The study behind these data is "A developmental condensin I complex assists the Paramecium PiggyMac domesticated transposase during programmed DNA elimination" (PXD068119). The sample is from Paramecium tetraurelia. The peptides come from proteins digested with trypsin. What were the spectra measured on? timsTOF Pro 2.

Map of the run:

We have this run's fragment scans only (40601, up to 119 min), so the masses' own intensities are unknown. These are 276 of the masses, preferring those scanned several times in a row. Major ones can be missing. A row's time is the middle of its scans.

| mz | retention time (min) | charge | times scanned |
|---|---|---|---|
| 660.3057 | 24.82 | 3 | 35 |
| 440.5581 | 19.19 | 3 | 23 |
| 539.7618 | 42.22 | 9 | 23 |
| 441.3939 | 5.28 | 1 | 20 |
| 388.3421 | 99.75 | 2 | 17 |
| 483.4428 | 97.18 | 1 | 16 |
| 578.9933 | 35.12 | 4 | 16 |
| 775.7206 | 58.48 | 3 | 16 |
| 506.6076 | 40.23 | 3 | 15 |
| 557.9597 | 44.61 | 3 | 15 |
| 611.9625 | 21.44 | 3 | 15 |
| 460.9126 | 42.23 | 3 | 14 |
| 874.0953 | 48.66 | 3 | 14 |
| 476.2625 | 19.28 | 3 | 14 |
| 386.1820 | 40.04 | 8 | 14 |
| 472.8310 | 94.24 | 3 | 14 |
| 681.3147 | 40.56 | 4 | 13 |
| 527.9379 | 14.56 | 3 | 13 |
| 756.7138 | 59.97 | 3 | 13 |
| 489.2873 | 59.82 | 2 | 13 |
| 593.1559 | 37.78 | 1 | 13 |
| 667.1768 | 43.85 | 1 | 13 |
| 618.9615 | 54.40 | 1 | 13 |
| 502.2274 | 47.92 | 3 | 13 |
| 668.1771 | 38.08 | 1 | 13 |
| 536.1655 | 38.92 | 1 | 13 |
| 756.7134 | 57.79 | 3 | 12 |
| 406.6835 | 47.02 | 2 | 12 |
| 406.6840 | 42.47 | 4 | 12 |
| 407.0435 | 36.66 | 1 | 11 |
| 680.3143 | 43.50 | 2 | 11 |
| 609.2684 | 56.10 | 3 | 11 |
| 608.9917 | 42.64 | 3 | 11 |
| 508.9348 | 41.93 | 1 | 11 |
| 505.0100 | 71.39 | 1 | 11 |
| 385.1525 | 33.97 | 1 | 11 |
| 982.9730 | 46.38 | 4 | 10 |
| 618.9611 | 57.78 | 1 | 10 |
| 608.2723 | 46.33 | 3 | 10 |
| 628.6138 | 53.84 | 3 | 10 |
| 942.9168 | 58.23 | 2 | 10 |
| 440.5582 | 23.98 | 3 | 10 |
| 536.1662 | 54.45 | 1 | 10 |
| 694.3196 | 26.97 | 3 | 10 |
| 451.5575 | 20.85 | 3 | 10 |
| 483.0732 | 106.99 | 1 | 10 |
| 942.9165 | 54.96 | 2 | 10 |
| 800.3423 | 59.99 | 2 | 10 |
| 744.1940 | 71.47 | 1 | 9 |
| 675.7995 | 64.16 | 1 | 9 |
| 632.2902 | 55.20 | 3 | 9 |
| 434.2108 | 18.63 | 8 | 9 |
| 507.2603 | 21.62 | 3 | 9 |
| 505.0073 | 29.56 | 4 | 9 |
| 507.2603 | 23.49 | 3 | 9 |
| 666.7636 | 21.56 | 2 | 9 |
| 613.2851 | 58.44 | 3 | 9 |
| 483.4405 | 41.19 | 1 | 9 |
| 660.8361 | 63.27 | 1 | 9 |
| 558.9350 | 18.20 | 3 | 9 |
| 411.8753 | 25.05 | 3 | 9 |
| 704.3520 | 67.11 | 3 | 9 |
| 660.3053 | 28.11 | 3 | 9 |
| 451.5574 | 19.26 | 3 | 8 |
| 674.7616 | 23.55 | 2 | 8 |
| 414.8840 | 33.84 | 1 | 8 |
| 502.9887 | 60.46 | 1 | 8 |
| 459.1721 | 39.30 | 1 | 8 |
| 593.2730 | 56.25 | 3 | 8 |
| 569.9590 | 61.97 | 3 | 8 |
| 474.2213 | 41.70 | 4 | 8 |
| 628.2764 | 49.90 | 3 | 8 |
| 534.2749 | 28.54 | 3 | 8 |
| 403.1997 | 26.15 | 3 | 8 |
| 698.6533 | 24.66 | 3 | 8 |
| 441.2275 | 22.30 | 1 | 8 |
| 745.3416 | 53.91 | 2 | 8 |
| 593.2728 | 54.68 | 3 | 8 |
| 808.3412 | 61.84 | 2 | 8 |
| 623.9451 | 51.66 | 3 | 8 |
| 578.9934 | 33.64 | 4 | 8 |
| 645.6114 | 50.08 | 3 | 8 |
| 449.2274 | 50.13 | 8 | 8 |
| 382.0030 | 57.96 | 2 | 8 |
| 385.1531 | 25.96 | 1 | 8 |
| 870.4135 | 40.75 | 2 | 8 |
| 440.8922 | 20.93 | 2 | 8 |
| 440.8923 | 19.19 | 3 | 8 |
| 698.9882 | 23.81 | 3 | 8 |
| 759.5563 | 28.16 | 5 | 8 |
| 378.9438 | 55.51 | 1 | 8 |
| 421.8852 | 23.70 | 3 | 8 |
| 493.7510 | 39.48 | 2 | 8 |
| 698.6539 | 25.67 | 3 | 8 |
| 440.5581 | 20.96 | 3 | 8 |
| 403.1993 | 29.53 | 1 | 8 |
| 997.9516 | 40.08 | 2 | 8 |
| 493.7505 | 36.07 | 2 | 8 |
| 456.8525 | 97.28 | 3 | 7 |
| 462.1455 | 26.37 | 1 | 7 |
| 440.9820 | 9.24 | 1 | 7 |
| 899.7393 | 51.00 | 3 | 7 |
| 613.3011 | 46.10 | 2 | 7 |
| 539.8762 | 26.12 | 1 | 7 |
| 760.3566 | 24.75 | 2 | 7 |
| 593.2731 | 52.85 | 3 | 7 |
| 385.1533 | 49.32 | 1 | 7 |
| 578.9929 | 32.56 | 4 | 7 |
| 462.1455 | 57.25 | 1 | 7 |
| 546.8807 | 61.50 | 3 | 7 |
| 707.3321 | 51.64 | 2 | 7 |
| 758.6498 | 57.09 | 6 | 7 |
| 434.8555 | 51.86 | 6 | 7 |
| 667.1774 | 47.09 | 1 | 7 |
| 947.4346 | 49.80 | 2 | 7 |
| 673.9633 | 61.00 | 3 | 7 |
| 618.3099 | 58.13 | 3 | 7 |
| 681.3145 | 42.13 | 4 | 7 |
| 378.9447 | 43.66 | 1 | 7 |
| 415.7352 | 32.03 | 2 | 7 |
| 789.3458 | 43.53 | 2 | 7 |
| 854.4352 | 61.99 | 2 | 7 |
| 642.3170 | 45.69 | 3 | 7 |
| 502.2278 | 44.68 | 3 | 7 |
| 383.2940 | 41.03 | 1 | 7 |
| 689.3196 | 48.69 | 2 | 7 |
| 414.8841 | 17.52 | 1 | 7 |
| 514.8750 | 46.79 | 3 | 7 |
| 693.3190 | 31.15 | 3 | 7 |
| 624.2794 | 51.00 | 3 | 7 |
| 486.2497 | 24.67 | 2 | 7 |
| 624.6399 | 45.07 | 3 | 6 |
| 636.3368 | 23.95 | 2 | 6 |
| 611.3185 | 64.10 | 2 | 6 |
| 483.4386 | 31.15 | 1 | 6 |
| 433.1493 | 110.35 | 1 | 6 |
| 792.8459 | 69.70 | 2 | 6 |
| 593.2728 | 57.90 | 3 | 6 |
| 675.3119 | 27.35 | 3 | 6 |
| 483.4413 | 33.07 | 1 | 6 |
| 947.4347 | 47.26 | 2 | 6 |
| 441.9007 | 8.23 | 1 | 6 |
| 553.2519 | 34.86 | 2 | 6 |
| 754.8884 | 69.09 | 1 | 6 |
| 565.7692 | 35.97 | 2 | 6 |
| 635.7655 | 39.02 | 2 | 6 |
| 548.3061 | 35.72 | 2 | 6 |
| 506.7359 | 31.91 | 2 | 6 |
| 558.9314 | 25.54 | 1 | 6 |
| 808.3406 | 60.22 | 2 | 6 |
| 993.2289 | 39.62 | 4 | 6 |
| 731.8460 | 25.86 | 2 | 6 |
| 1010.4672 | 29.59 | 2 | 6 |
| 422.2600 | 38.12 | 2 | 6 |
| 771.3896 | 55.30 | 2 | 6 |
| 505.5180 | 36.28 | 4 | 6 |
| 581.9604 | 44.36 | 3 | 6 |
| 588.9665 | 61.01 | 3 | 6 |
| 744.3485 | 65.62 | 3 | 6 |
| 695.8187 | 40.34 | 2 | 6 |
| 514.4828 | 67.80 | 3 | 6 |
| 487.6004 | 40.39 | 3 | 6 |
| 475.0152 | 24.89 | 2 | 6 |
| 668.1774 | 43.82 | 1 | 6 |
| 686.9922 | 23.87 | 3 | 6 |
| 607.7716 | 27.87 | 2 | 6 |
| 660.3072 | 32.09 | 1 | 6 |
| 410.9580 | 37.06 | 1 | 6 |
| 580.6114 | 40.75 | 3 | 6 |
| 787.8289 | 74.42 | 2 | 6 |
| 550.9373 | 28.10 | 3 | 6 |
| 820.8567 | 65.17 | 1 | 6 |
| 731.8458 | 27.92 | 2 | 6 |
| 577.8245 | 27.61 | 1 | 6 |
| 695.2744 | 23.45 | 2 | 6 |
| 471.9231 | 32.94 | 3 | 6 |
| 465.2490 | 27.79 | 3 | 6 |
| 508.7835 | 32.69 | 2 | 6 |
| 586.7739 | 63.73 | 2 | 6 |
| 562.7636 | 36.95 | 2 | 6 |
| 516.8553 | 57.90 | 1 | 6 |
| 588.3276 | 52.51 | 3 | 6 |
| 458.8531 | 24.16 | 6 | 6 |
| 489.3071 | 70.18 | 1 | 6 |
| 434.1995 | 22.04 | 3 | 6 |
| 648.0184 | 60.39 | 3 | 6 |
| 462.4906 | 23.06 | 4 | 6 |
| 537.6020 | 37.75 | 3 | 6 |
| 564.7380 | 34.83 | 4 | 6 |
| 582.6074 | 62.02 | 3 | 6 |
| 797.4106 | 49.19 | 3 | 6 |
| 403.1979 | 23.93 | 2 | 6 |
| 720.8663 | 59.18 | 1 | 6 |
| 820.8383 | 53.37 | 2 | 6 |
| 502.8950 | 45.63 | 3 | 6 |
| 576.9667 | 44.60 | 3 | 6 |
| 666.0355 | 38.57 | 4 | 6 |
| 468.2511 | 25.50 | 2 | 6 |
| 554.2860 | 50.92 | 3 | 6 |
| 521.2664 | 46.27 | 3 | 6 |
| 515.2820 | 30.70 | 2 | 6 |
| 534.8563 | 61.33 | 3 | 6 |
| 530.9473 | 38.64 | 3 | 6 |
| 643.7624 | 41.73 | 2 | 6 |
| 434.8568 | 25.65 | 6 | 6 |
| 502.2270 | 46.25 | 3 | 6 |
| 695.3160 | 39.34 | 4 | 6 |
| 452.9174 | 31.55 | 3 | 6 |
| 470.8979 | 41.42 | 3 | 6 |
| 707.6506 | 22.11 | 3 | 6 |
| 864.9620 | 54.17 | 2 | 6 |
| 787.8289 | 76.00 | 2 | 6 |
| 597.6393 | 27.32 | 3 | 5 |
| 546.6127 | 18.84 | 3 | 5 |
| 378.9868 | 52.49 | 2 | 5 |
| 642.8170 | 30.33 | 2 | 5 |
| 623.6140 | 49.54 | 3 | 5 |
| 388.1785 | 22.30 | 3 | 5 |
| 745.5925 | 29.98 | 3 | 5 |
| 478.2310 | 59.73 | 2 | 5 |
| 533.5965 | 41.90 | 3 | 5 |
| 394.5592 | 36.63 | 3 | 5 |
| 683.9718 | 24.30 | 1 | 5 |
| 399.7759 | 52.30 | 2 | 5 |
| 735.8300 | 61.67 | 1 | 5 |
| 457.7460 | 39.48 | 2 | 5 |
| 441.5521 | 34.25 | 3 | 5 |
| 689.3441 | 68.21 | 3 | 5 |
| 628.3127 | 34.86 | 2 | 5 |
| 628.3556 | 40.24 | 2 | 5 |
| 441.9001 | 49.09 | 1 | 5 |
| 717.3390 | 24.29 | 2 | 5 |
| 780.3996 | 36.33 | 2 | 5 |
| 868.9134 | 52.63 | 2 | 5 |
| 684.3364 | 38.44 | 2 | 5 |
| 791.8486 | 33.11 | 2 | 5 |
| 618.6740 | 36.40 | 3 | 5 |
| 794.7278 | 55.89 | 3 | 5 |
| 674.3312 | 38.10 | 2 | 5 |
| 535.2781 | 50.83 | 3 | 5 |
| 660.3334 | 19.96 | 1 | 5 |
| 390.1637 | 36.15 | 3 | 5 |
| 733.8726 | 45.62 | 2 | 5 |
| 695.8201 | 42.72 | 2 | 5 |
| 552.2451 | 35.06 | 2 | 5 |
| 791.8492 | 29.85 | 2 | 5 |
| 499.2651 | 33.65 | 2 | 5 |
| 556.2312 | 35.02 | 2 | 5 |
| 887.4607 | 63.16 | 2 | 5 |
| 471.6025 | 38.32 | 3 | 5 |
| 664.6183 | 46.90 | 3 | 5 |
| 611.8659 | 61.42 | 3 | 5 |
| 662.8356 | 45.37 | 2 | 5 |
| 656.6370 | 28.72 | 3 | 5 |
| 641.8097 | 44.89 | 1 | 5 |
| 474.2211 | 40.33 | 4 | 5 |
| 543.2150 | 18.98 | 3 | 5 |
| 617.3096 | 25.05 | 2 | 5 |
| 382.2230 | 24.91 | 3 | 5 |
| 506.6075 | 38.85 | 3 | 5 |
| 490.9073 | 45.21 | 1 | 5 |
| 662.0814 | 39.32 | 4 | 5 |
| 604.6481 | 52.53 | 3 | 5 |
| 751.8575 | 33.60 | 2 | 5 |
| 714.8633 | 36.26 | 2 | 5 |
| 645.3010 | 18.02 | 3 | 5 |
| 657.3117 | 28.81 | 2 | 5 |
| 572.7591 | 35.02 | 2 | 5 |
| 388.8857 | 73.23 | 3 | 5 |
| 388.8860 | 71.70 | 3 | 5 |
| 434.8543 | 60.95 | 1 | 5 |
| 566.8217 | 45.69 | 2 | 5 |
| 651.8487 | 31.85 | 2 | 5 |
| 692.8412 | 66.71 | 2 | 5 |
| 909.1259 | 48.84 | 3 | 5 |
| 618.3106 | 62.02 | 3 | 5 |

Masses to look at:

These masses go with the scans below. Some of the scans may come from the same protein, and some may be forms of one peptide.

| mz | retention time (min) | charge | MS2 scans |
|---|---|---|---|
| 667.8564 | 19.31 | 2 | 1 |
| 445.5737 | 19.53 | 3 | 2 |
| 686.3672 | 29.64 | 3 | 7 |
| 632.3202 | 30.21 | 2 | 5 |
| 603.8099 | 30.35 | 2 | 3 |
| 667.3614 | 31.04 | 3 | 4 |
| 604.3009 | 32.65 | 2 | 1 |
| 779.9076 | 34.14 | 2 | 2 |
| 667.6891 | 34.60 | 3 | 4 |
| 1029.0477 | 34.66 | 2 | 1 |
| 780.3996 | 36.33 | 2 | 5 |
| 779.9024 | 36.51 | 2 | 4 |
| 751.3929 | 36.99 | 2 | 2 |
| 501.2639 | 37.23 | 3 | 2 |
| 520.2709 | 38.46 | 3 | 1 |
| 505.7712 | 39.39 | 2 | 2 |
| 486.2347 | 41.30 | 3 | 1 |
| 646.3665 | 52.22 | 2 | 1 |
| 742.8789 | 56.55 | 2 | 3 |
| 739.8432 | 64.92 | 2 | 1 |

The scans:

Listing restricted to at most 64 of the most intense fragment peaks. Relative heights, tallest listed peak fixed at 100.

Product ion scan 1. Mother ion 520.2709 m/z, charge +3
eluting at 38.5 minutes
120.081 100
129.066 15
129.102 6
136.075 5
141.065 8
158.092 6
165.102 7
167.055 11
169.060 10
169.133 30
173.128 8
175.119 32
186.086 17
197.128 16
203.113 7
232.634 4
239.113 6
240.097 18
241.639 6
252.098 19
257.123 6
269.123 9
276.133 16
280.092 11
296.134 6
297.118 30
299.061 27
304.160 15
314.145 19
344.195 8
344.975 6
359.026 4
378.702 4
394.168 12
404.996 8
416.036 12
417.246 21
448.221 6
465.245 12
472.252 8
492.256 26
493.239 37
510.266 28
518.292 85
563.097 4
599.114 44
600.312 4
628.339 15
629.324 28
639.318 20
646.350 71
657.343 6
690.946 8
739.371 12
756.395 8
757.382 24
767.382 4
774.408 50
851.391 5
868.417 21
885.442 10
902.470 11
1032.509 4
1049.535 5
Identified fragments:
| m/z | ion |
|---|---|
| 120.081 | immonium F |
| 158.092 | a(1) |
| 169.133 | int(PV-CO) |
| 175.119 | y(1) |
| 186.086 | b(1) |
| 197.128 | int(PV) |
| 257.123 | int(QQ) |
| 276.133 | int(FQ) |
| 296.134 | b(2)-H2O |
| 297.118 | b(2)-NH3 |
| 304.160 | y(2) |
| 314.145 | b(2) |
| 344.195 | int(PVF) |
| 378.702 | y(6)-H2O++ |
| 394.168 | b(3)-NH3 |
| 417.246 | y(3) |
| 472.252 | int(QPVF) |
| 492.256 | b(4)-H2O |
| 493.239 | b(4)-NH3 |
| 510.266 | b(4) |
| 518.292 | y(4) |
| 600.312 | int(PVFQQ) |
| 628.339 | y(5)-H2O |
| 629.324 | y(5)-NH3 |
| 639.318 | b(5)-H2O |
| 646.350 | y(5) |
| 756.395 | y(6)-H2O |
| 757.382 | y(6)-NH3 |
| 767.382 | b(6)-H2O |
| 774.408 | y(6) |
| 885.442 | y(7)-NH3 |
| 902.470 | y(7) |
| 1032.509 | y(8)-NH3 |
| 1049.535 | y(8) |
Leading candidate: (cam)-QQPVFQQQTLER
P(correct): 0.85
Other contenders: anything else [0.15]
Protein: PiggyBac transposable element-derived protein domain-containing protein (GSPATT00012475001, A0D1N4)

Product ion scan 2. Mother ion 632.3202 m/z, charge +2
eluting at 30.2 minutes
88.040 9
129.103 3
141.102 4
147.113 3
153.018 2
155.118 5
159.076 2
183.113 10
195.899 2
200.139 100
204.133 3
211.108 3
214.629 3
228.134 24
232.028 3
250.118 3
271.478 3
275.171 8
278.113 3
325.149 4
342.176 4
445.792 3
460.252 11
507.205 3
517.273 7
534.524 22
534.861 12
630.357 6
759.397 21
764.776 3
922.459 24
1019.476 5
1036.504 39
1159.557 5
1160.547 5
Identified fragments: no ion series assigned
Leading candidate: no peptide assigned

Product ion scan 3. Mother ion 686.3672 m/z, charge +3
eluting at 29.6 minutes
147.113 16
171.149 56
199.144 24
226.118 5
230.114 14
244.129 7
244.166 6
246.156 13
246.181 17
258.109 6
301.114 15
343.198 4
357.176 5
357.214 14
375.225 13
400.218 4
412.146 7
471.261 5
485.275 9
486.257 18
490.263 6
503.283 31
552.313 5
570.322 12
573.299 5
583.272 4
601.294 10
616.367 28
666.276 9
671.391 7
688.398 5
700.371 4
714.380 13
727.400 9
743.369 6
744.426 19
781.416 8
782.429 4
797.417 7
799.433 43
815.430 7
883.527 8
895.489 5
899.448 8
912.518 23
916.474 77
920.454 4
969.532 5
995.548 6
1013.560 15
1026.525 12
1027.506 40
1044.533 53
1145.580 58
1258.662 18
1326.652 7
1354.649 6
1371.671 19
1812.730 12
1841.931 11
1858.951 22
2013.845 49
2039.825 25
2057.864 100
Identified fragments:
| m/z | ion |
|---|---|
| 147.113 | y(1) |
| 171.149 | a(2) |
| 199.144 | b(2) |
| 230.114 | int(QT) |
| 244.129 | int(DK) |
| 246.181 | y(2) |
| 258.109 | int(QE) |
| 301.114 | int(QD(cam)) |
| 343.198 | int(VDK) |
| 357.176 | int(QEV) |
| 357.214 | y(3)-H2O |
| 375.225 | y(3) |
| 400.218 | b(7)++ |
| 485.275 | y(4)-H2O |
| 486.257 | y(4)-NH3 |
| 503.283 | y(4) |
| 552.313 | b(5)-H2O |
| 570.322 | b(5) |
| 573.299 | y(9)++ |
| 616.367 | y(5) |
| 727.400 | y(6)-NH3 |
| 744.426 | y(6) |
| 781.416 | b(7)-H2O |
| 799.433 | b(7) |
| 895.489 | b(8)-NH3 |
| 899.448 | y(7)-NH3 |
| 912.518 | b(8) |
| 916.474 | y(7) |
| 995.548 | b(9)-H2O |
| 1013.560 | b(9) |
| 1026.525 | y(8)-H2O |
| 1027.506 | y(8)-NH3 |
| 1044.533 | y(8) |
| 1145.580 | y(9) |
| 1258.662 | y(10) |
| 1841.931 | y(15)-NH3 |
| 1858.951 | y(15) |
Leading candidate: VVDKQTQLTQD(cam)QIQEVK
P(correct): 0.90
Protein: PiggyBac transposable element-derived protein domain-containing protein (GSPATT00012475001, A0D1N4)

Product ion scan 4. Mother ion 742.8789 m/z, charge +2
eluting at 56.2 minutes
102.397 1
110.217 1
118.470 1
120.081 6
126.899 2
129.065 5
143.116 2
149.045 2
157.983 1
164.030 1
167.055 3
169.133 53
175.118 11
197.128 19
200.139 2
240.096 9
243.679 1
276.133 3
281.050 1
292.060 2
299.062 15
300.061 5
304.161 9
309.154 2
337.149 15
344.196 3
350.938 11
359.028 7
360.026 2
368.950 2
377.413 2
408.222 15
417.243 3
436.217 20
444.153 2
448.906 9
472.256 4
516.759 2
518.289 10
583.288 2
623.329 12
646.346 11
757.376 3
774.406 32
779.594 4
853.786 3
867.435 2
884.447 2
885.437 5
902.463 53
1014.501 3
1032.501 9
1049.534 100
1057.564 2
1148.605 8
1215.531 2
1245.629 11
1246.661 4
Relative to scan 1, the neutral mass is about 74.05 Da lighter. Recurring here: scan 1's y(1), y(2), y(3), y(4), y(5), y(6), y(7) and y(8). Shifted by that mass: scan 1's b(2) to 240.096, b(4) to 436.217.
Identified fragments:
| m/z | ion |
|---|---|
| 120.081 | immonium F |
| 169.133 | int(PV-CO) |
| 175.118 | y(1) |
| 197.128 | int(PV) |
| 240.096 | b(2) |
| 276.133 | int(FQ) |
| 304.161 | y(2) |
| 309.154 | a(3) |
| 337.149 | b(3) |
| 344.196 | int(PVF) |
| 408.222 | a(4) |
| 417.243 | y(3) |
| 436.217 | b(4) |
| 472.256 | int(QPVF) |
| 516.759 | y(8)-NH3++ |
| 518.289 | y(4) |
| 583.288 | b(5) |
| 623.329 | y(10)++ |
| 646.346 | y(5) |
| 757.376 | y(6)-NH3 |
| 774.406 | y(6) |
| 884.447 | y(7)-H2O |
| 885.437 | y(7)-NH3 |
| 902.463 | y(7) |
| 1032.501 | y(8)-NH3 |
| 1049.534 | y(8) |
| 1148.605 | y(9) |
Leading candidate: (pyro)-QQPVFQQQTLER
P(correct): 0.99
Protein: PiggyBac transposable element-derived protein domain-containing protein (GSPATT00012475001, A0D1N4)

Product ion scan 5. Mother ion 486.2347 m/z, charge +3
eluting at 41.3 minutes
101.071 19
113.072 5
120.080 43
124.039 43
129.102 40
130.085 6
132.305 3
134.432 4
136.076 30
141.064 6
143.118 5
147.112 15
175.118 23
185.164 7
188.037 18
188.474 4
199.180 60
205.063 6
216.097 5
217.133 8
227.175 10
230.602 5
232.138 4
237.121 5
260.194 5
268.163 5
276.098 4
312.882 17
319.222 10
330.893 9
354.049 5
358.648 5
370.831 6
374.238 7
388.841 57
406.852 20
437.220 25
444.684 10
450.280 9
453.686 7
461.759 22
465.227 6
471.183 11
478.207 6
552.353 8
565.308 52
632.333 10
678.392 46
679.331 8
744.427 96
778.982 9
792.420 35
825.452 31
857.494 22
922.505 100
Identified fragments:
| m/z | ion |
|---|---|
| 101.071 | immonium Q |
| 120.080 | immonium F |
| 141.064 | b(2)-CH4SO |
| 175.118 | y(1) |
| 205.063 | b(2) |
| 217.133 | y(3)-NH3++ |
| 450.280 | y(3) |
| 461.759 | y(7)++ |
| 471.183 | b(5)-CH4SO |
| 565.308 | y(4) |
| 678.392 | y(5) |
| 825.452 | y(6) |
| 922.505 | y(7) |
Leading candidate: GM(ox)DSQPFIDFKR
P(correct): 0.99
Protein: PiggyBac transposable element-derived protein domain-containing protein (GSPATT00012475001, A0D1N4)

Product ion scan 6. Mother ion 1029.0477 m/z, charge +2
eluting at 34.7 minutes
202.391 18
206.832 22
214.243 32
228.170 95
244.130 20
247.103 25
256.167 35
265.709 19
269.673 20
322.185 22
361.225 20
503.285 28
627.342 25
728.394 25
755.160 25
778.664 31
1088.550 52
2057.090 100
Identified fragments:
| m/z | ion |
|---|---|
| 228.170 | a(2) |
| 244.130 | int(DK) |
| 256.167 | b(2) |
| 503.285 | y(4) |
| 627.342 | b(5) |
| 728.394 | b(6) |
| 1088.550 | y(9) |
| 2057.090 | precursor |
Leading candidate: (cam)-VVDKQTQLTQDQIQEVK
P(correct): 0.30
Other contenders: anything else [0.70]
Protein: PiggyBac transposable element-derived protein domain-containing protein (GSPATT00012475001, A0D1N4), if the peptide is right

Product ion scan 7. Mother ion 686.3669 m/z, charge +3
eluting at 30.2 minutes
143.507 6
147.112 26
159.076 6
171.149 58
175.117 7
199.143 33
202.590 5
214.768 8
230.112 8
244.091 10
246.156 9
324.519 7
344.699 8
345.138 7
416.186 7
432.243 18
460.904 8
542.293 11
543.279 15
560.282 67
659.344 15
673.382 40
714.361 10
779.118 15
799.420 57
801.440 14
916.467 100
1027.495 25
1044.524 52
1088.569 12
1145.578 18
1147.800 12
The same precursor as scan 3. A modification may sit on another residue here, which would move the fragments between the two sites. Shared peaks include scan 3's b(2), b(7), y(1), y(7), y(8) and y(9).
Identified fragments:
| m/z | ion |
|---|---|
| 147.112 | y(1) |
| 171.149 | a(2) |
| 199.143 | b(2) |
| 230.112 | int(QT) |
| 244.091 | int(QD) |
| 345.138 | int(TQD) |
| 432.243 | y(3) |
| 542.293 | y(4)-H2O |
| 543.279 | y(4)-NH3 |
| 673.382 | y(5) |
| 799.420 | b(7) |
| 801.440 | y(6) |
| 916.467 | y(7) |
| 1027.495 | y(8)-NH3 |
| 1044.524 | y(8) |
| 1145.578 | y(9) |
Leading candidate: VVDKQTQLTQDQIQE(cam)VK
P(correct): 0.75
Other contenders: anything else [0.25]
Protein: PiggyBac transposable element-derived protein domain-containing protein (GSPATT00012475001, A0D1N4), if the peptide is right

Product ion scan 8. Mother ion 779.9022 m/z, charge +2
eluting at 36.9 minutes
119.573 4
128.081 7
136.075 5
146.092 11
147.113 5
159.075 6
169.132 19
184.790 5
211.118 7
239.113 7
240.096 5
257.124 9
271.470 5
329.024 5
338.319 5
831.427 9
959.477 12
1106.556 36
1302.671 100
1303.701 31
Identified fragments:
| m/z | ion |
|---|---|
| 239.113 | b(2)-H2O |
| 240.096 | b(2)-NH3 |
| 257.124 | b(2) |
| 831.427 | y(6) |
| 959.477 | y(7) |
| 1106.556 | y(8) |
| 1302.671 | y(10) |
Leading candidate: QQPVFQQQTLE(cam)R
P(correct): 0.35
Other contenders: anything else [0.65]
Protein: PiggyBac transposable element-derived protein domain-containing protein (GSPATT00012475001, A0D1N4), if the peptide is right

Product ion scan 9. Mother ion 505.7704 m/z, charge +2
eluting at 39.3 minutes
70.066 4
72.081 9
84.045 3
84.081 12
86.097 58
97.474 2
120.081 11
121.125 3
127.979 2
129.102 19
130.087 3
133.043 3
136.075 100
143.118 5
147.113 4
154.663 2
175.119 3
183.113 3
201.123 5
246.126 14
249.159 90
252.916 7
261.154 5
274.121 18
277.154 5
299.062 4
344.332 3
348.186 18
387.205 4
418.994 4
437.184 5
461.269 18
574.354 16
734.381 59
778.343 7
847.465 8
Identified fragments:
| m/z | ion |
|---|---|
| 84.081 | immonium K-NH3 |
| 86.097 | immonium L/I |
| 129.102 | y(1)-H2O |
| 130.087 | y(1)-NH3 |
| 133.043 | immonium C(cam) |
| 136.075 | immonium Y |
| 147.113 | y(1) |
| 183.113 | int(IS-H2O) |
| 201.123 | int(IS) |
| 246.126 | int(IC(cam)-CO) |
| 249.159 | a(2) |
| 261.154 | y(2) |
| 274.121 | int(IC(cam)) |
| 277.154 | b(2) |
| 348.186 | y(3) |
| 387.205 | int(IC(cam)L) |
| 437.184 | b(3) |
| 461.269 | y(4) |
| 574.354 | y(5) |
| 734.381 | y(6) |
| 847.465 | y(7) |
Leading candidate: YIC(cam)LISNK
P(correct): 0.99
Protein: PiggyBac transposable element-derived protein domain-containing protein (GSPATT00012475001, A0D1N4)

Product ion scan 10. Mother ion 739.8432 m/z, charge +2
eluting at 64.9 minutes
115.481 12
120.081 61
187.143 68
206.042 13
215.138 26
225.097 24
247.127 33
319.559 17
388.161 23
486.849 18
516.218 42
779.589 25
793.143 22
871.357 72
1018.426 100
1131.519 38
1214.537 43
Identified fragments:
| m/z | ion |
|---|---|
| 120.081 | immonium F |
| 187.143 | int(LT-CO) |
| 215.138 | int(LT) |
| 225.097 | b(2) |
| 247.127 | y(2) |
| 388.161 | b(3) |
| 516.218 | b(4) |
| 871.357 | b(7) |
| 1018.426 | b(8) |
| 1131.519 | b(9) |
| 1214.537 | b(10)-H2O |
Leading candidate: SHYQPEEFLTLD
P(correct): 0.99
Protein: PiggyBac transposable element-derived protein domain-containing protein (GSPATT00012475001, A0D1N4)

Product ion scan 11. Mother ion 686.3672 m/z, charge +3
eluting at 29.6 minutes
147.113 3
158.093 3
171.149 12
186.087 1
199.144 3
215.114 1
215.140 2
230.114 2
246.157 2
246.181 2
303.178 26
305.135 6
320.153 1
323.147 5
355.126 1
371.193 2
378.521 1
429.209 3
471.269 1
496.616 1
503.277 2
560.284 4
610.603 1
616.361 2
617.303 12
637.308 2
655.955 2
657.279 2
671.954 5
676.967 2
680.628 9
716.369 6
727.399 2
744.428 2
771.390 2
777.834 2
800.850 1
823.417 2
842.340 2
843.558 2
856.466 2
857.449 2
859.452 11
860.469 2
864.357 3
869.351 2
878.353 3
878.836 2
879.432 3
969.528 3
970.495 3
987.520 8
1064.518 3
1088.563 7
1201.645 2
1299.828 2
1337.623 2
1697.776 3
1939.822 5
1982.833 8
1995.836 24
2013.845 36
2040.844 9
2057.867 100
The same precursor as scan 3 and at about the same time. A modification may sit on another residue here, which would move the fragments between the two sites. The peaks in common include scan 3's b(2), y(1), y(2), y(4), y(5) and y(6).
Identified fragments:
| m/z | ion |
|---|---|
| 147.113 | y(1) |
| 171.149 | a(2) |
| 199.144 | b(2) |
| 246.181 | y(2) |
| 371.193 | b(3) |
| 503.277 | y(4) |
| 616.361 | y(5) |
| 727.399 | y(6)-NH3 |
| 744.428 | y(6) |
| 771.390 | y(13)-NH3++ |
| 856.466 | b(7) |
| 859.452 | y(7) |
| 969.528 | b(8) |
| 970.495 | y(8)-NH3 |
| 987.520 | y(8) |
| 1088.563 | y(9) |
| 1201.645 | y(10) |
Leading candidate: VVD(cam)KQTQLTQDQIQEVK
P(correct): 0.65
Other contenders: (cam)-VVDKQTQLTQDQIQEVK [0.10]; anything else [0.25]
The site of the modification is ambiguous.
Protein: PiggyBac transposable element-derived protein domain-containing protein (GSPATT00012475001, A0D1N4), if the peptide is right

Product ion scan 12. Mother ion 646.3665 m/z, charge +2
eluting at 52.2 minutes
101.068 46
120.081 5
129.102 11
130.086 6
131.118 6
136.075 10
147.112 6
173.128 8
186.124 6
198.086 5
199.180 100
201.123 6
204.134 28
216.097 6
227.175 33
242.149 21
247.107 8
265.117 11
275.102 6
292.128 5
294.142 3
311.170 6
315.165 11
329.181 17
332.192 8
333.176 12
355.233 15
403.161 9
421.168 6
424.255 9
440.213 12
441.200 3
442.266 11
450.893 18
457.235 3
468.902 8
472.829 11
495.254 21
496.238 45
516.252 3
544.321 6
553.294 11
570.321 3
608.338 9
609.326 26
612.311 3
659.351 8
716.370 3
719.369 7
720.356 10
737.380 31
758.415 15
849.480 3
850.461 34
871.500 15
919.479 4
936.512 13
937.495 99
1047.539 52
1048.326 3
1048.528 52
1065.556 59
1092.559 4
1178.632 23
Identified fragments:
| m/z | ion |
|---|---|
| 129.102 | y(1)-H2O |
| 130.086 | y(1)-NH3 |
| 136.075 | immonium Y |
| 147.112 | y(1) |
| 173.128 | int(SL-CO) |
| 186.124 | y(2)-H2O |
| 198.086 | int(QS-H2O) |
| 199.180 | a(2) |
| 201.123 | int(SL) |
| 204.134 | y(2) |
| 216.097 | int(QS) |
| 227.175 | b(2) |
| 242.149 | int(LQ) |
| 311.170 | int(LQS-H2O) |
| 315.165 | y(3)-H2O |
| 329.181 | int(LQS) |
| 333.176 | y(3) |
| 355.233 | b(3) |
| 424.255 | b(4)-H2O |
| 442.266 | b(4) |
| 496.238 | y(4) |
| 609.326 | y(5) |
| 720.356 | y(6)-NH3 |
| 737.380 | y(6) |
| 850.461 | y(7) |
| 919.479 | y(8)-H2O |
| 937.495 | y(8) |
| 1047.539 | y(9)-H2O |
| 1048.528 | y(9)-NH3 |
| 1065.556 | y(9) |
| 1178.632 | y(10) |
Leading candidate: ILQSLQIYQ(deam)GK
P(correct): 0.95
Protein: PiggyBac transposable element-derived protein domain-containing protein (GSPATT00012475001, A0D1N4)

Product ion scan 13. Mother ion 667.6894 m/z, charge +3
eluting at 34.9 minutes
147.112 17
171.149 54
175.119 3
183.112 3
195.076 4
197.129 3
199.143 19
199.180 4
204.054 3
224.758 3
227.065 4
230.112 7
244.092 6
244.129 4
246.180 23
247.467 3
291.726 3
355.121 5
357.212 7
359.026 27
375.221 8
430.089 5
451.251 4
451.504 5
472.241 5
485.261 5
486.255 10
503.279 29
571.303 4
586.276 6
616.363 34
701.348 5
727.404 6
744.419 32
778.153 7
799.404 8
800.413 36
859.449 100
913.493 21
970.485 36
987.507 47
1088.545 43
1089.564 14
Relative to scan 3, the neutral mass is about 56.03 Da lighter. Recurring here: scan 3's b(2), y(1), y(2), y(3), y(4), y(5) and y(6).
Identified fragments:
| m/z | ion |
|---|---|
| 147.112 | y(1) |
| 171.149 | a(2) |
| 199.143 | b(2) |
| 230.112 | int(TQ) |
| 244.092 | int(QD) |
| 244.129 | int(DK) |
| 246.180 | y(2) |
| 357.212 | y(3)-H2O |
| 375.221 | y(3) |
| 472.241 | int(VDKQ(deam)) |
| 486.255 | y(4)-NH3 |
| 503.279 | y(4) |
| 571.303 | b(5) |
| 616.363 | y(5) |
| 744.419 | y(6) |
| 800.413 | b(7) |
| 859.449 | y(7) |
| 913.493 | b(8) |
| 970.485 | y(8)-NH3 |
| 987.507 | y(8) |
| 1088.545 | y(9) |
Leading candidate: VVDKQ(deam)TQLTQDQIQEVK
P(correct): 0.85
Other contenders: VVDKQTQ(deam)LTQDQIQEVK [0.10]
The site of the modification is ambiguous.
Protein: PiggyBac transposable element-derived protein domain-containing protein (GSPATT00012475001, A0D1N4)

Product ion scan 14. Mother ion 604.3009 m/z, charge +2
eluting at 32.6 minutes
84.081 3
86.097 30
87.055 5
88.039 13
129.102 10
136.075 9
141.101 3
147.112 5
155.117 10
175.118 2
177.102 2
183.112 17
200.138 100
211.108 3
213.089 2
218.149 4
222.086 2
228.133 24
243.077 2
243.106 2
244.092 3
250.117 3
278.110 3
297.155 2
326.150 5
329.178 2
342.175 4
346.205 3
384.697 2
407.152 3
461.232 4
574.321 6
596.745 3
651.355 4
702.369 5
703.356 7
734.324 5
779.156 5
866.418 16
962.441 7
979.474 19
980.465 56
Identified fragments:
| m/z | ion |
|---|---|
| 84.081 | immonium K-NH3 |
| 86.097 | immonium L/I |
| 87.055 | a(1) |
| 129.102 | y(1)-H2O |
| 136.075 | immonium Y |
| 147.112 | y(1) |
| 200.138 | a(2) |
| 211.108 | b(2)-NH3 |
| 218.149 | y(2) |
| 228.133 | b(2) |
| 244.092 | int(N(deam)Q) |
| 250.117 | int(NY-CO) |
| 278.110 | int(NY) |
| 329.178 | y(3)-NH3 |
| 342.175 | b(3) |
| 346.205 | y(3) |
| 407.152 | int(NYE) |
| 461.232 | y(4) |
| 574.321 | y(5) |
| 703.356 | y(6) |
| 866.418 | y(7) |
| 962.441 | y(8)-H2O |
| 980.465 | y(8) |
Leading candidate: NINYELN(deam)QAK
P(correct): 0.95
Protein: PiggyBac transposable element-derived protein domain-containing protein (GSPATT00012475001, A0D1N4)

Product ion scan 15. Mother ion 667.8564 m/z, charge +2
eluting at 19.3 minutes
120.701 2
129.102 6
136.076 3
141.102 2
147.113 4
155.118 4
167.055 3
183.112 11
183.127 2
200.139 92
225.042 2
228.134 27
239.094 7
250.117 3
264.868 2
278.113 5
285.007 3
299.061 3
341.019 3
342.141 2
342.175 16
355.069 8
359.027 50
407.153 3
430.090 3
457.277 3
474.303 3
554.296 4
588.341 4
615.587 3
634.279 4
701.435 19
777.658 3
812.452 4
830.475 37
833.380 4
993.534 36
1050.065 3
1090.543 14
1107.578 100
Relative to scan 14, the neutral mass is about 127.11 Da heavier. Recurring here: scan 14's b(2), b(3) and y(1). Shifted by that mass: scan 14's y(4) to 588.341 (y(5) here), y(5) to 701.435 (y(6) here), y(6) to 830.475 (y(7) here), y(7) to 993.534 (y(8) here), y(8) to 1107.578 (y(9) here).
Identified fragments:
| m/z | ion |
|---|---|
| 129.102 | y(1)-H2O |
| 136.076 | immonium Y |
| 147.113 | y(1) |
| 200.139 | a(2) |
| 228.134 | b(2) |
| 250.117 | int(NY-CO) |
| 278.113 | int(NY) |
| 342.175 | b(3) |
| 407.153 | int(NYE) |
| 457.277 | y(4)-NH3 |
| 474.303 | y(4) |
| 554.296 | y(9)++ |
| 588.341 | y(5) |
| 634.279 | b(5) |
| 701.435 | y(6) |
| 812.452 | y(7)-H2O |
| 830.475 | y(7) |
| 993.534 | y(8) |
| 1090.543 | y(9)-NH3 |
| 1107.578 | y(9) |
Leading candidate: NINYELNQAKK
P(correct): 0.99
Protein: PiggyBac transposable element-derived protein domain-containing protein (GSPATT00012475001, A0D1N4)

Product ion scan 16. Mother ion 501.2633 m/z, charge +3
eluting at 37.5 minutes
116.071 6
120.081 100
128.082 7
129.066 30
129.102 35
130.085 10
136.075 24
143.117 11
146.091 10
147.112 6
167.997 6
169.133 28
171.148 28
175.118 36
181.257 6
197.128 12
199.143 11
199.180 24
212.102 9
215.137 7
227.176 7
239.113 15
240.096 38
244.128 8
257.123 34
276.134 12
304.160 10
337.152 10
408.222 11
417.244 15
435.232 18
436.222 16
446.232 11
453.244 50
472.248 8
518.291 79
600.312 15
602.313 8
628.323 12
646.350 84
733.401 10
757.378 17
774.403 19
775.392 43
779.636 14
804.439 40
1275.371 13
Compared with scan 1, this peptide measures about 57.02 Da lighter. Shared peaks include that scan's y(1), y(2), y(3), y(4), y(5) and y(6). Moved by the same mass: that scan's b(2) to 257.123, b(4) to 453.244.
Identified fragments:
| m/z | ion |
|---|---|
| 120.081 | immonium F |
| 169.133 | int(PV-CO) |
| 175.118 | y(1) |
| 197.128 | int(PV) |
| 215.137 | int(TL) |
| 239.113 | b(2)-H2O |
| 240.096 | b(2)-NH3 |
| 257.123 | b(2) |
| 276.134 | int(FQ) |
| 304.160 | y(2) |
| 337.152 | b(3)-NH3 |
| 417.244 | y(3) |
| 435.232 | b(4)-H2O |
| 436.222 | b(4)-NH3 |
| 453.244 | b(4) |
| 518.291 | y(4) |
| 600.312 | b(5) |
| 646.350 | y(5) |
| 757.378 | y(6)-NH3 |
| 774.403 | y(6) |
Leading candidate: QQPVFQQQTLER
P(correct): 0.99
Protein: PiggyBac transposable element-derived protein domain-containing protein (GSPATT00012475001, A0D1N4)

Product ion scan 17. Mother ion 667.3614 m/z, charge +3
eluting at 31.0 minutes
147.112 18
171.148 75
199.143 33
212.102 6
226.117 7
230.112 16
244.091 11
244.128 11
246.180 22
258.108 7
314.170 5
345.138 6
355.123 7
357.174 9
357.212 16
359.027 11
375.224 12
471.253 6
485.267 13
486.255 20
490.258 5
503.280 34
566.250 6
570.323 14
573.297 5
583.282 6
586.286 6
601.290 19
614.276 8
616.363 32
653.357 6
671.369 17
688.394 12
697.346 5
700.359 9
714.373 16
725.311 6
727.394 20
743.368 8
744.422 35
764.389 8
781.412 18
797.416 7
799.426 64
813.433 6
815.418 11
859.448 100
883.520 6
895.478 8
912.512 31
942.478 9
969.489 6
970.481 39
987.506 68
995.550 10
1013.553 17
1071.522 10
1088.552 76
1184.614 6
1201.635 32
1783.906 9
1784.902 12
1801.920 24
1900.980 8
Against scan 3, this peptide measures about 57.02 Da lighter. Recurring here: scan 3's b(8), b(9), y(1), y(2), y(3), y(4), y(5) and y(6). Shifted by that mass: scan 3's y(7) to 859.448, y(8) to 987.506, y(9) to 1088.552, y(10) to 1201.635, y(15) to 1801.920.
Identified fragments:
| m/z | ion |
|---|---|
| 147.112 | y(1) |
| 171.148 | a(2) |
| 199.143 | b(2) |
| 212.102 | int(QT-H2O) |
| 230.112 | int(QT) |
| 244.091 | int(QD) |
| 244.128 | int(DK) |
| 246.180 | y(2) |
| 258.108 | int(QE) |
| 314.170 | b(3) |
| 345.138 | int(TQD) |
| 357.174 | int(DQI) |
| 357.212 | y(3)-H2O |
| 375.224 | y(3) |
| 471.253 | int(VDKQ) |
| 485.267 | y(4)-H2O |
| 486.255 | y(4)-NH3 |
| 503.280 | y(4) |
| 570.323 | b(5) |
| 616.363 | y(5) |
| 653.357 | b(6)-H2O |
| 671.369 | b(6) |
| 727.394 | y(6)-NH3 |
| 744.422 | y(6) |
| 781.412 | b(7)-H2O |
| 799.426 | b(7) |
| 859.448 | y(7) |
| 895.478 | b(8)-NH3 |
| 912.512 | b(8) |
| 942.478 | y(16)-NH3++ |
| 969.489 | y(8)-H2O |
| 970.481 | y(8)-NH3 |
| 987.506 | y(8) |
| 995.550 | b(9)-H2O |
| 1013.553 | b(9) |
| 1071.522 | y(9)-NH3 |
| 1088.552 | y(9) |
| 1184.614 | y(10)-NH3 |
| 1201.635 | y(10) |
| 1783.906 | y(15)-H2O |
| 1784.902 | y(15)-NH3 |
| 1801.920 | y(15) |
| 1900.980 | y(16) |
Leading candidate: VVDKQTQLTQDQIQEVK
P(correct): 0.99
Protein: PiggyBac transposable element-derived protein domain-containing protein (GSPATT00012475001, A0D1N4)

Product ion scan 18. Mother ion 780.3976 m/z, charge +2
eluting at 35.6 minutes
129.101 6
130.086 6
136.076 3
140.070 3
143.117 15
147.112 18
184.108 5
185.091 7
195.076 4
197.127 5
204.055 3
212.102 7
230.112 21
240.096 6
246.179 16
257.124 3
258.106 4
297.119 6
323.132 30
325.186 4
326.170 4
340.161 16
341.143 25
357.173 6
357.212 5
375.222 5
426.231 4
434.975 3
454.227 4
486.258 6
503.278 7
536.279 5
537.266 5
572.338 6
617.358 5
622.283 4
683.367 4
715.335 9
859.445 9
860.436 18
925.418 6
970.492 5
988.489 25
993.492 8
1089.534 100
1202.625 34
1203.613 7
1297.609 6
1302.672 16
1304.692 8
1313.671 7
Relative to scan 13, this peptide measures about 441.27 Da lighter. Recurring here: scan 13's y(1), y(2), y(3), y(4) and y(7).
Identified fragments:
| m/z | ion |
|---|---|
| 129.101 | y(1)-H2O |
| 130.086 | y(1)-NH3 |
| 147.112 | y(1) |
| 212.102 | b(2)-H2O |
| 230.112 | b(2) |
| 240.096 | int(QE-H2O) |
| 246.179 | y(2) |
| 258.106 | int(QE) |
| 340.161 | b(3)-H2O |
| 341.143 | b(3)-NH3 |
| 357.173 | int(DQI) |
| 357.212 | y(3)-H2O |
| 375.222 | y(3) |
| 454.227 | b(4)-NH3 |
| 486.258 | y(4)-NH3 |
| 503.278 | y(4) |
| 859.445 | y(7) |
| 970.492 | y(8)-H2O |
| 988.489 | y(8) |
| 1089.534 | y(9) |
| 1202.625 | y(10) |
Leading candidate: QTQLTQ(deam)DQIQEVK
P(correct): 0.65
Other contenders: QTQLTQDQ(deam)IQEVK [0.20]; QTQLTQDQIQ(deam)EVK [0.05]
The site of the modification is ambiguous.
Protein: PiggyBac transposable element-derived protein domain-containing protein (GSPATT00012475001, A0D1N4)

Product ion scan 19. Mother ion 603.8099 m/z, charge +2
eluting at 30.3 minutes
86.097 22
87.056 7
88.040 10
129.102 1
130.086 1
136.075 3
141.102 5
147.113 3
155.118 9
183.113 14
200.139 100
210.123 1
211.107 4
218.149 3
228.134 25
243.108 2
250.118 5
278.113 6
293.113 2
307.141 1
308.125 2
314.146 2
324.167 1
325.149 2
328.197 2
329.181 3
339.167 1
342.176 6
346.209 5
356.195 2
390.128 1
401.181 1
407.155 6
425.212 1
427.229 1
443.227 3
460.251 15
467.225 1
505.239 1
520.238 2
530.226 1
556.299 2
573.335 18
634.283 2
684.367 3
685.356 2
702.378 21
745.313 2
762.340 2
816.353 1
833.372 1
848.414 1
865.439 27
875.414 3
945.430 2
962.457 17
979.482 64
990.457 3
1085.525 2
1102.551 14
Against scan 14, the neutral mass is about 0.98 Da lighter. The peaks in common include that scan's b(2), b(3), y(1), y(2) and y(3). Shifted by that mass: that scan's y(4) to 460.251, y(5) to 573.335, y(6) to 702.378, y(7) to 865.439, y(8) to 979.482.
Identified fragments:
| m/z | ion |
|---|---|
| 86.097 | immonium L/I |
| 87.056 | a(1) |
| 129.102 | y(1)-H2O |
| 130.086 | y(1)-NH3 |
| 136.075 | immonium Y |
| 147.113 | y(1) |
| 200.139 | a(2) |
| 210.123 | b(2)-H2O |
| 211.107 | b(2)-NH3 |
| 218.149 | y(2) |
| 228.134 | b(2) |
| 243.108 | int(NQ) |
| 250.118 | int(NY-CO) |
| 278.113 | int(NY) |
| 293.113 | int(YE) |
| 314.146 | int(NQA) |
| 324.167 | b(3)-H2O |
| 325.149 | b(3)-NH3 |
| 328.197 | y(3)-H2O |
| 329.181 | y(3)-NH3 |
| 342.176 | b(3) |
| 346.209 | y(3) |
| 407.155 | int(NYE) |
| 427.229 | int(LNQA) |
| 443.227 | y(4)-NH3 |
| 460.251 | y(4) |
| 505.239 | b(4) |
| 520.238 | int(INYE) |
| 573.335 | y(5) |
| 634.283 | b(5) |
| 684.367 | y(6)-H2O |
| 685.356 | y(6)-NH3 |
| 702.378 | y(6) |
| 848.414 | y(7)-NH3 |
| 865.439 | y(7) |
| 962.457 | y(8)-NH3 |
| 979.482 | y(8) |
Leading candidate: NINYELNQAK
P(correct): 0.99
Protein: PiggyBac transposable element-derived protein domain-containing protein (GSPATT00012475001, A0D1N4)

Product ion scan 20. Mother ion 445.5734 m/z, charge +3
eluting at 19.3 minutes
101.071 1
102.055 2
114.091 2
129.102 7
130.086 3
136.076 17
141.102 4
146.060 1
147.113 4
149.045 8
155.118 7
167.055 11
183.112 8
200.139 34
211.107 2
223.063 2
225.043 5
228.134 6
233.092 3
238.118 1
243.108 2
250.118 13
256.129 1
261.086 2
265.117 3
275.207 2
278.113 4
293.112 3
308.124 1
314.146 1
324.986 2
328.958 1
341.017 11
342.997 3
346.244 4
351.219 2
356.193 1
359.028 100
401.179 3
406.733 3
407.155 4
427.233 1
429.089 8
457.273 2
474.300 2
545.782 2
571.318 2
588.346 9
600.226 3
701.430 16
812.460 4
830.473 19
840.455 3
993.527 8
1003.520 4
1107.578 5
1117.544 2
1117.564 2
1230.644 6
Same neutral mass as scan 15, in a different charge state and at about the same time. The peaks in common include scan 15's b(2), y(1), y(4), y(5), y(6), y(7), y(8) and y(9).
Identified fragments:
| m/z | ion |
|---|---|
| 101.071 | immonium Q |
| 102.055 | immonium E |
| 129.102 | y(1)-H2O |
| 130.086 | y(1)-NH3 |
| 136.076 | immonium Y |
| 147.113 | y(1) |
| 200.139 | a(2) |
| 211.107 | b(2)-NH3 |
| 228.134 | b(2) |
| 275.207 | y(2) |
| 314.146 | int(NQA) |
| 346.244 | y(3) |
| 351.219 | y(6)++ |
| 356.193 | int(LNQ) |
| 406.733 | y(7)-H2O++ |
| 407.155 | int(NYE) |
| 427.233 | int(LNQA) |
| 457.273 | y(4)-NH3 |
| 474.300 | y(4) |
| 545.782 | y(9)-NH3++ |
| 571.318 | y(5)-NH3 |
| 588.346 | y(5) |
| 701.430 | y(6) |
| 812.460 | y(7)-H2O |
| 830.473 | y(7) |
| 993.527 | y(8) |
| 1107.578 | y(9) |
Leading candidate: NINYELNQAKK
P(correct): 0.99
Protein: PiggyBac transposable element-derived protein domain-containing protein (GSPATT00012475001, A0D1N4)

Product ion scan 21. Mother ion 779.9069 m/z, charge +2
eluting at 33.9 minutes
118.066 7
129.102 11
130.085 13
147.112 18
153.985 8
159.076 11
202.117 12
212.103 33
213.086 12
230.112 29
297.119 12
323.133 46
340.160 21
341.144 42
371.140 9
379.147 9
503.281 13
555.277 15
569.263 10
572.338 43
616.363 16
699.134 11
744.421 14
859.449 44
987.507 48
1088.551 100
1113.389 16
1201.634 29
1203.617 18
Relative to scan 17, this peptide measures about 441.26 Da lighter. Shared peaks include that scan's y(1), y(4), y(5), y(6), y(7), y(8), y(9) and y(10). Shifted by that mass: scan 17's b(6) to 230.112 (b(2) here).
Identified fragments:
| m/z | ion |
|---|---|
| 129.102 | y(1)-H2O |
| 130.085 | y(1)-NH3 |
| 147.112 | y(1) |
| 202.117 | a(2) |
| 212.103 | b(2)-H2O |
| 213.086 | b(2)-NH3 |
| 230.112 | b(2) |
| 340.160 | b(3)-H2O |
| 341.144 | b(3)-NH3 |
| 503.281 | y(4) |
| 555.277 | b(5)-NH3 |
| 616.363 | y(5) |
| 744.421 | y(6) |
| 859.449 | y(7) |
| 987.507 | y(8) |
| 1088.551 | y(9) |
| 1201.634 | y(10) |
Leading candidate: QTQLTQDQIQEVK
P(correct): 0.99
Protein: PiggyBac transposable element-derived protein domain-containing protein (GSPATT00012475001, A0D1N4)

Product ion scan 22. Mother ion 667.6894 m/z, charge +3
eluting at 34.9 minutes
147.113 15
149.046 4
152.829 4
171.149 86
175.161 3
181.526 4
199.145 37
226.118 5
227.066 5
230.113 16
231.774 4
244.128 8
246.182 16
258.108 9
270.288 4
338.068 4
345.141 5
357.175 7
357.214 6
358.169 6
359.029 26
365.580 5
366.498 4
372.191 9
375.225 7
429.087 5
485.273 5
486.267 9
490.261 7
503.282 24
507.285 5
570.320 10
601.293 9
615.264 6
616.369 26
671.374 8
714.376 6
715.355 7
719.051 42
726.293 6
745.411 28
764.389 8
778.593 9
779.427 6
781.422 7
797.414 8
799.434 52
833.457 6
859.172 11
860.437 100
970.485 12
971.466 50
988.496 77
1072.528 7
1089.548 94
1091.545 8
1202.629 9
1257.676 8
The same precursor as scan 13 and at about the same time. A modification may sit on another residue here, which would move the fragments between the two sites. Shared peaks include scan 13's b(2), y(1), y(2), y(3), y(4) and y(5).
Identified fragments:
| m/z | ion |
|---|---|
| 147.113 | y(1) |
| 171.149 | a(2) |
| 199.145 | b(2) |
| 230.113 | int(QT) |
| 244.128 | int(DK) |
| 246.182 | y(2) |
| 258.108 | int(QE) |
| 345.141 | int(TQD) |
| 357.175 | int(QEV) |
| 357.214 | y(3)-H2O |
| 372.191 | int(DKQ) |
| 375.225 | y(3) |
| 485.273 | y(4)-H2O |
| 486.267 | int(KQTQ) |
| 503.282 | y(4) |
| 507.285 | b(9)++ |
| 570.320 | b(5) |
| 616.369 | y(5) |
| 671.374 | b(6) |
| 745.411 | y(6) |
| 781.422 | b(7)-H2O |
| 799.434 | b(7) |
| 860.437 | y(7) |
| 970.485 | y(8)-H2O |
| 971.466 | y(8)-NH3 |
| 988.496 | y(8) |
| 1072.528 | y(9)-NH3 |
| 1089.548 | y(9) |
| 1202.629 | y(10) |
Leading candidate: VVDKQTQLTQDQ(deam)IQEVK
P(correct): 0.99
Protein: PiggyBac transposable element-derived protein domain-containing protein (GSPATT00012475001, A0D1N4)

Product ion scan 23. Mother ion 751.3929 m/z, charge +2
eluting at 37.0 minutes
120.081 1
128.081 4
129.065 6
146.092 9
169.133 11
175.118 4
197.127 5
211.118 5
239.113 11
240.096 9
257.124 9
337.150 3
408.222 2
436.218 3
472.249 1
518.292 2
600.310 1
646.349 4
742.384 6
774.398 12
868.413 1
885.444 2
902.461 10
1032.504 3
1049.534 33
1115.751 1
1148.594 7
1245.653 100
Same neutral mass as scan 16, in a different charge state and at about the same time. Recurring here: that scan's b(2), b(5), y(1), y(4), y(5) and y(6).
Identified fragments:
| m/z | ion |
|---|---|
| 120.081 | immonium F |
| 169.133 | int(PV-CO) |
| 175.118 | y(1) |
| 197.127 | int(PV) |
| 239.113 | b(2)-H2O |
| 240.096 | b(2)-NH3 |
| 257.124 | b(2) |
| 337.150 | b(3)-NH3 |
| 436.218 | b(4)-NH3 |
| 472.249 | int(QPVF) |
| 518.292 | y(4) |
| 600.310 | b(5) |
| 646.349 | y(5) |
| 742.384 | precursor-H2O++ |
| 774.398 | y(6) |
| 885.444 | y(7)-NH3 |
| 902.461 | y(7) |
| 1032.504 | y(8)-NH3 |
| 1049.534 | y(8) |
| 1148.594 | y(9) |
| 1245.653 | y(10) |
Leading candidate: QQPVFQQQTLER
P(correct): 0.99
Protein: PiggyBac transposable element-derived protein domain-containing protein (GSPATT00012475001, A0D1N4)

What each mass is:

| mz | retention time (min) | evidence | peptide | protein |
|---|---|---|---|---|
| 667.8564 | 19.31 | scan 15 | NINYELNQAKK | PiggyBac transposable element-derived protein domain-containing protein (A0D1N4) |
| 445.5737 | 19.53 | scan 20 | NINYELNQAKK | PiggyBac transposable element-derived protein domain-containing protein (A0D1N4) |
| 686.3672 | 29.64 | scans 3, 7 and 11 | VVDKQTQLTQD(cam)QIQEVK | PiggyBac transposable element-derived protein domain-containing protein (A0D1N4) |
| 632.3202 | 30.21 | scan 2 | unknown | - |
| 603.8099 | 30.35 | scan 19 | NINYELNQAK | PiggyBac transposable element-derived protein domain-containing protein (A0D1N4) |
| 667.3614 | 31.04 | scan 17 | VVDKQTQLTQDQIQEVK | PiggyBac transposable element-derived protein domain-containing protein (A0D1N4) |
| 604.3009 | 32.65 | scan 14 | NINYELN(deam)QAK | PiggyBac transposable element-derived protein domain-containing protein (A0D1N4) |
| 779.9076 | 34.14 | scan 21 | QTQLTQDQIQEVK | PiggyBac transposable element-derived protein domain-containing protein (A0D1N4) |
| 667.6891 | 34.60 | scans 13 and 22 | VVDKQTQLTQDQ(deam)IQEVK | PiggyBac transposable element-derived protein domain-containing protein (A0D1N4) |
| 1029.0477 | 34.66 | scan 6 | (cam)-VVDKQTQLTQDQIQEVK (only a guess) | PiggyBac transposable element-derived protein domain-containing protein (A0D1N4), if the peptide is right |
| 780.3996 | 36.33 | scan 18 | QTQLTQ(deam)DQIQEVK (site uncertain) | PiggyBac transposable element-derived protein domain-containing protein (A0D1N4) |
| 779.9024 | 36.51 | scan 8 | QQPVFQQQTLE(cam)R (only a guess) | PiggyBac transposable element-derived protein domain-containing protein (A0D1N4), if the peptide is right |
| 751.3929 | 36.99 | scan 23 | QQPVFQQQTLER | PiggyBac transposable element-derived protein domain-containing protein (A0D1N4) |
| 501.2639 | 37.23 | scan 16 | QQPVFQQQTLER | PiggyBac transposable element-derived protein domain-containing protein (A0D1N4) |
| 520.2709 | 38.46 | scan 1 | (cam)-QQPVFQQQTLER | PiggyBac transposable element-derived protein domain-containing protein (A0D1N4) |
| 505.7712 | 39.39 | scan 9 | YIC(cam)LISNK | PiggyBac transposable element-derived protein domain-containing protein (A0D1N4) |
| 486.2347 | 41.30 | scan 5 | GM(ox)DSQPFIDFKR | PiggyBac transposable element-derived protein domain-containing protein (A0D1N4) |
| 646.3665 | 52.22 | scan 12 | ILQSLQIYQ(deam)GK | PiggyBac transposable element-derived protein domain-containing protein (A0D1N4) |
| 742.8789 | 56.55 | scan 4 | (pyro)-QQPVFQQQTLER | PiggyBac transposable element-derived protein domain-containing protein (A0D1N4) |
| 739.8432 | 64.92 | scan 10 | SHYQPEEFLTLD | PiggyBac transposable element-derived protein domain-containing protein (A0D1N4) |

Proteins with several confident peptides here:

- Scans 1, 3, 4, 5, 9, 10, 12, 13, 14, 15, 16, 17, 18, 19, 20, 21, 22 and 23: 9 peptides of PiggyBac transposable element-derived protein domain-containing protein (GSPATT00012475001, A0D1N4). These scans cover residues 381-403, 452-463, 527-534, 608-619, 655-665 and 695-711 of its 1085 residues. Scans 6, 7, 8 and 11 may belong here too.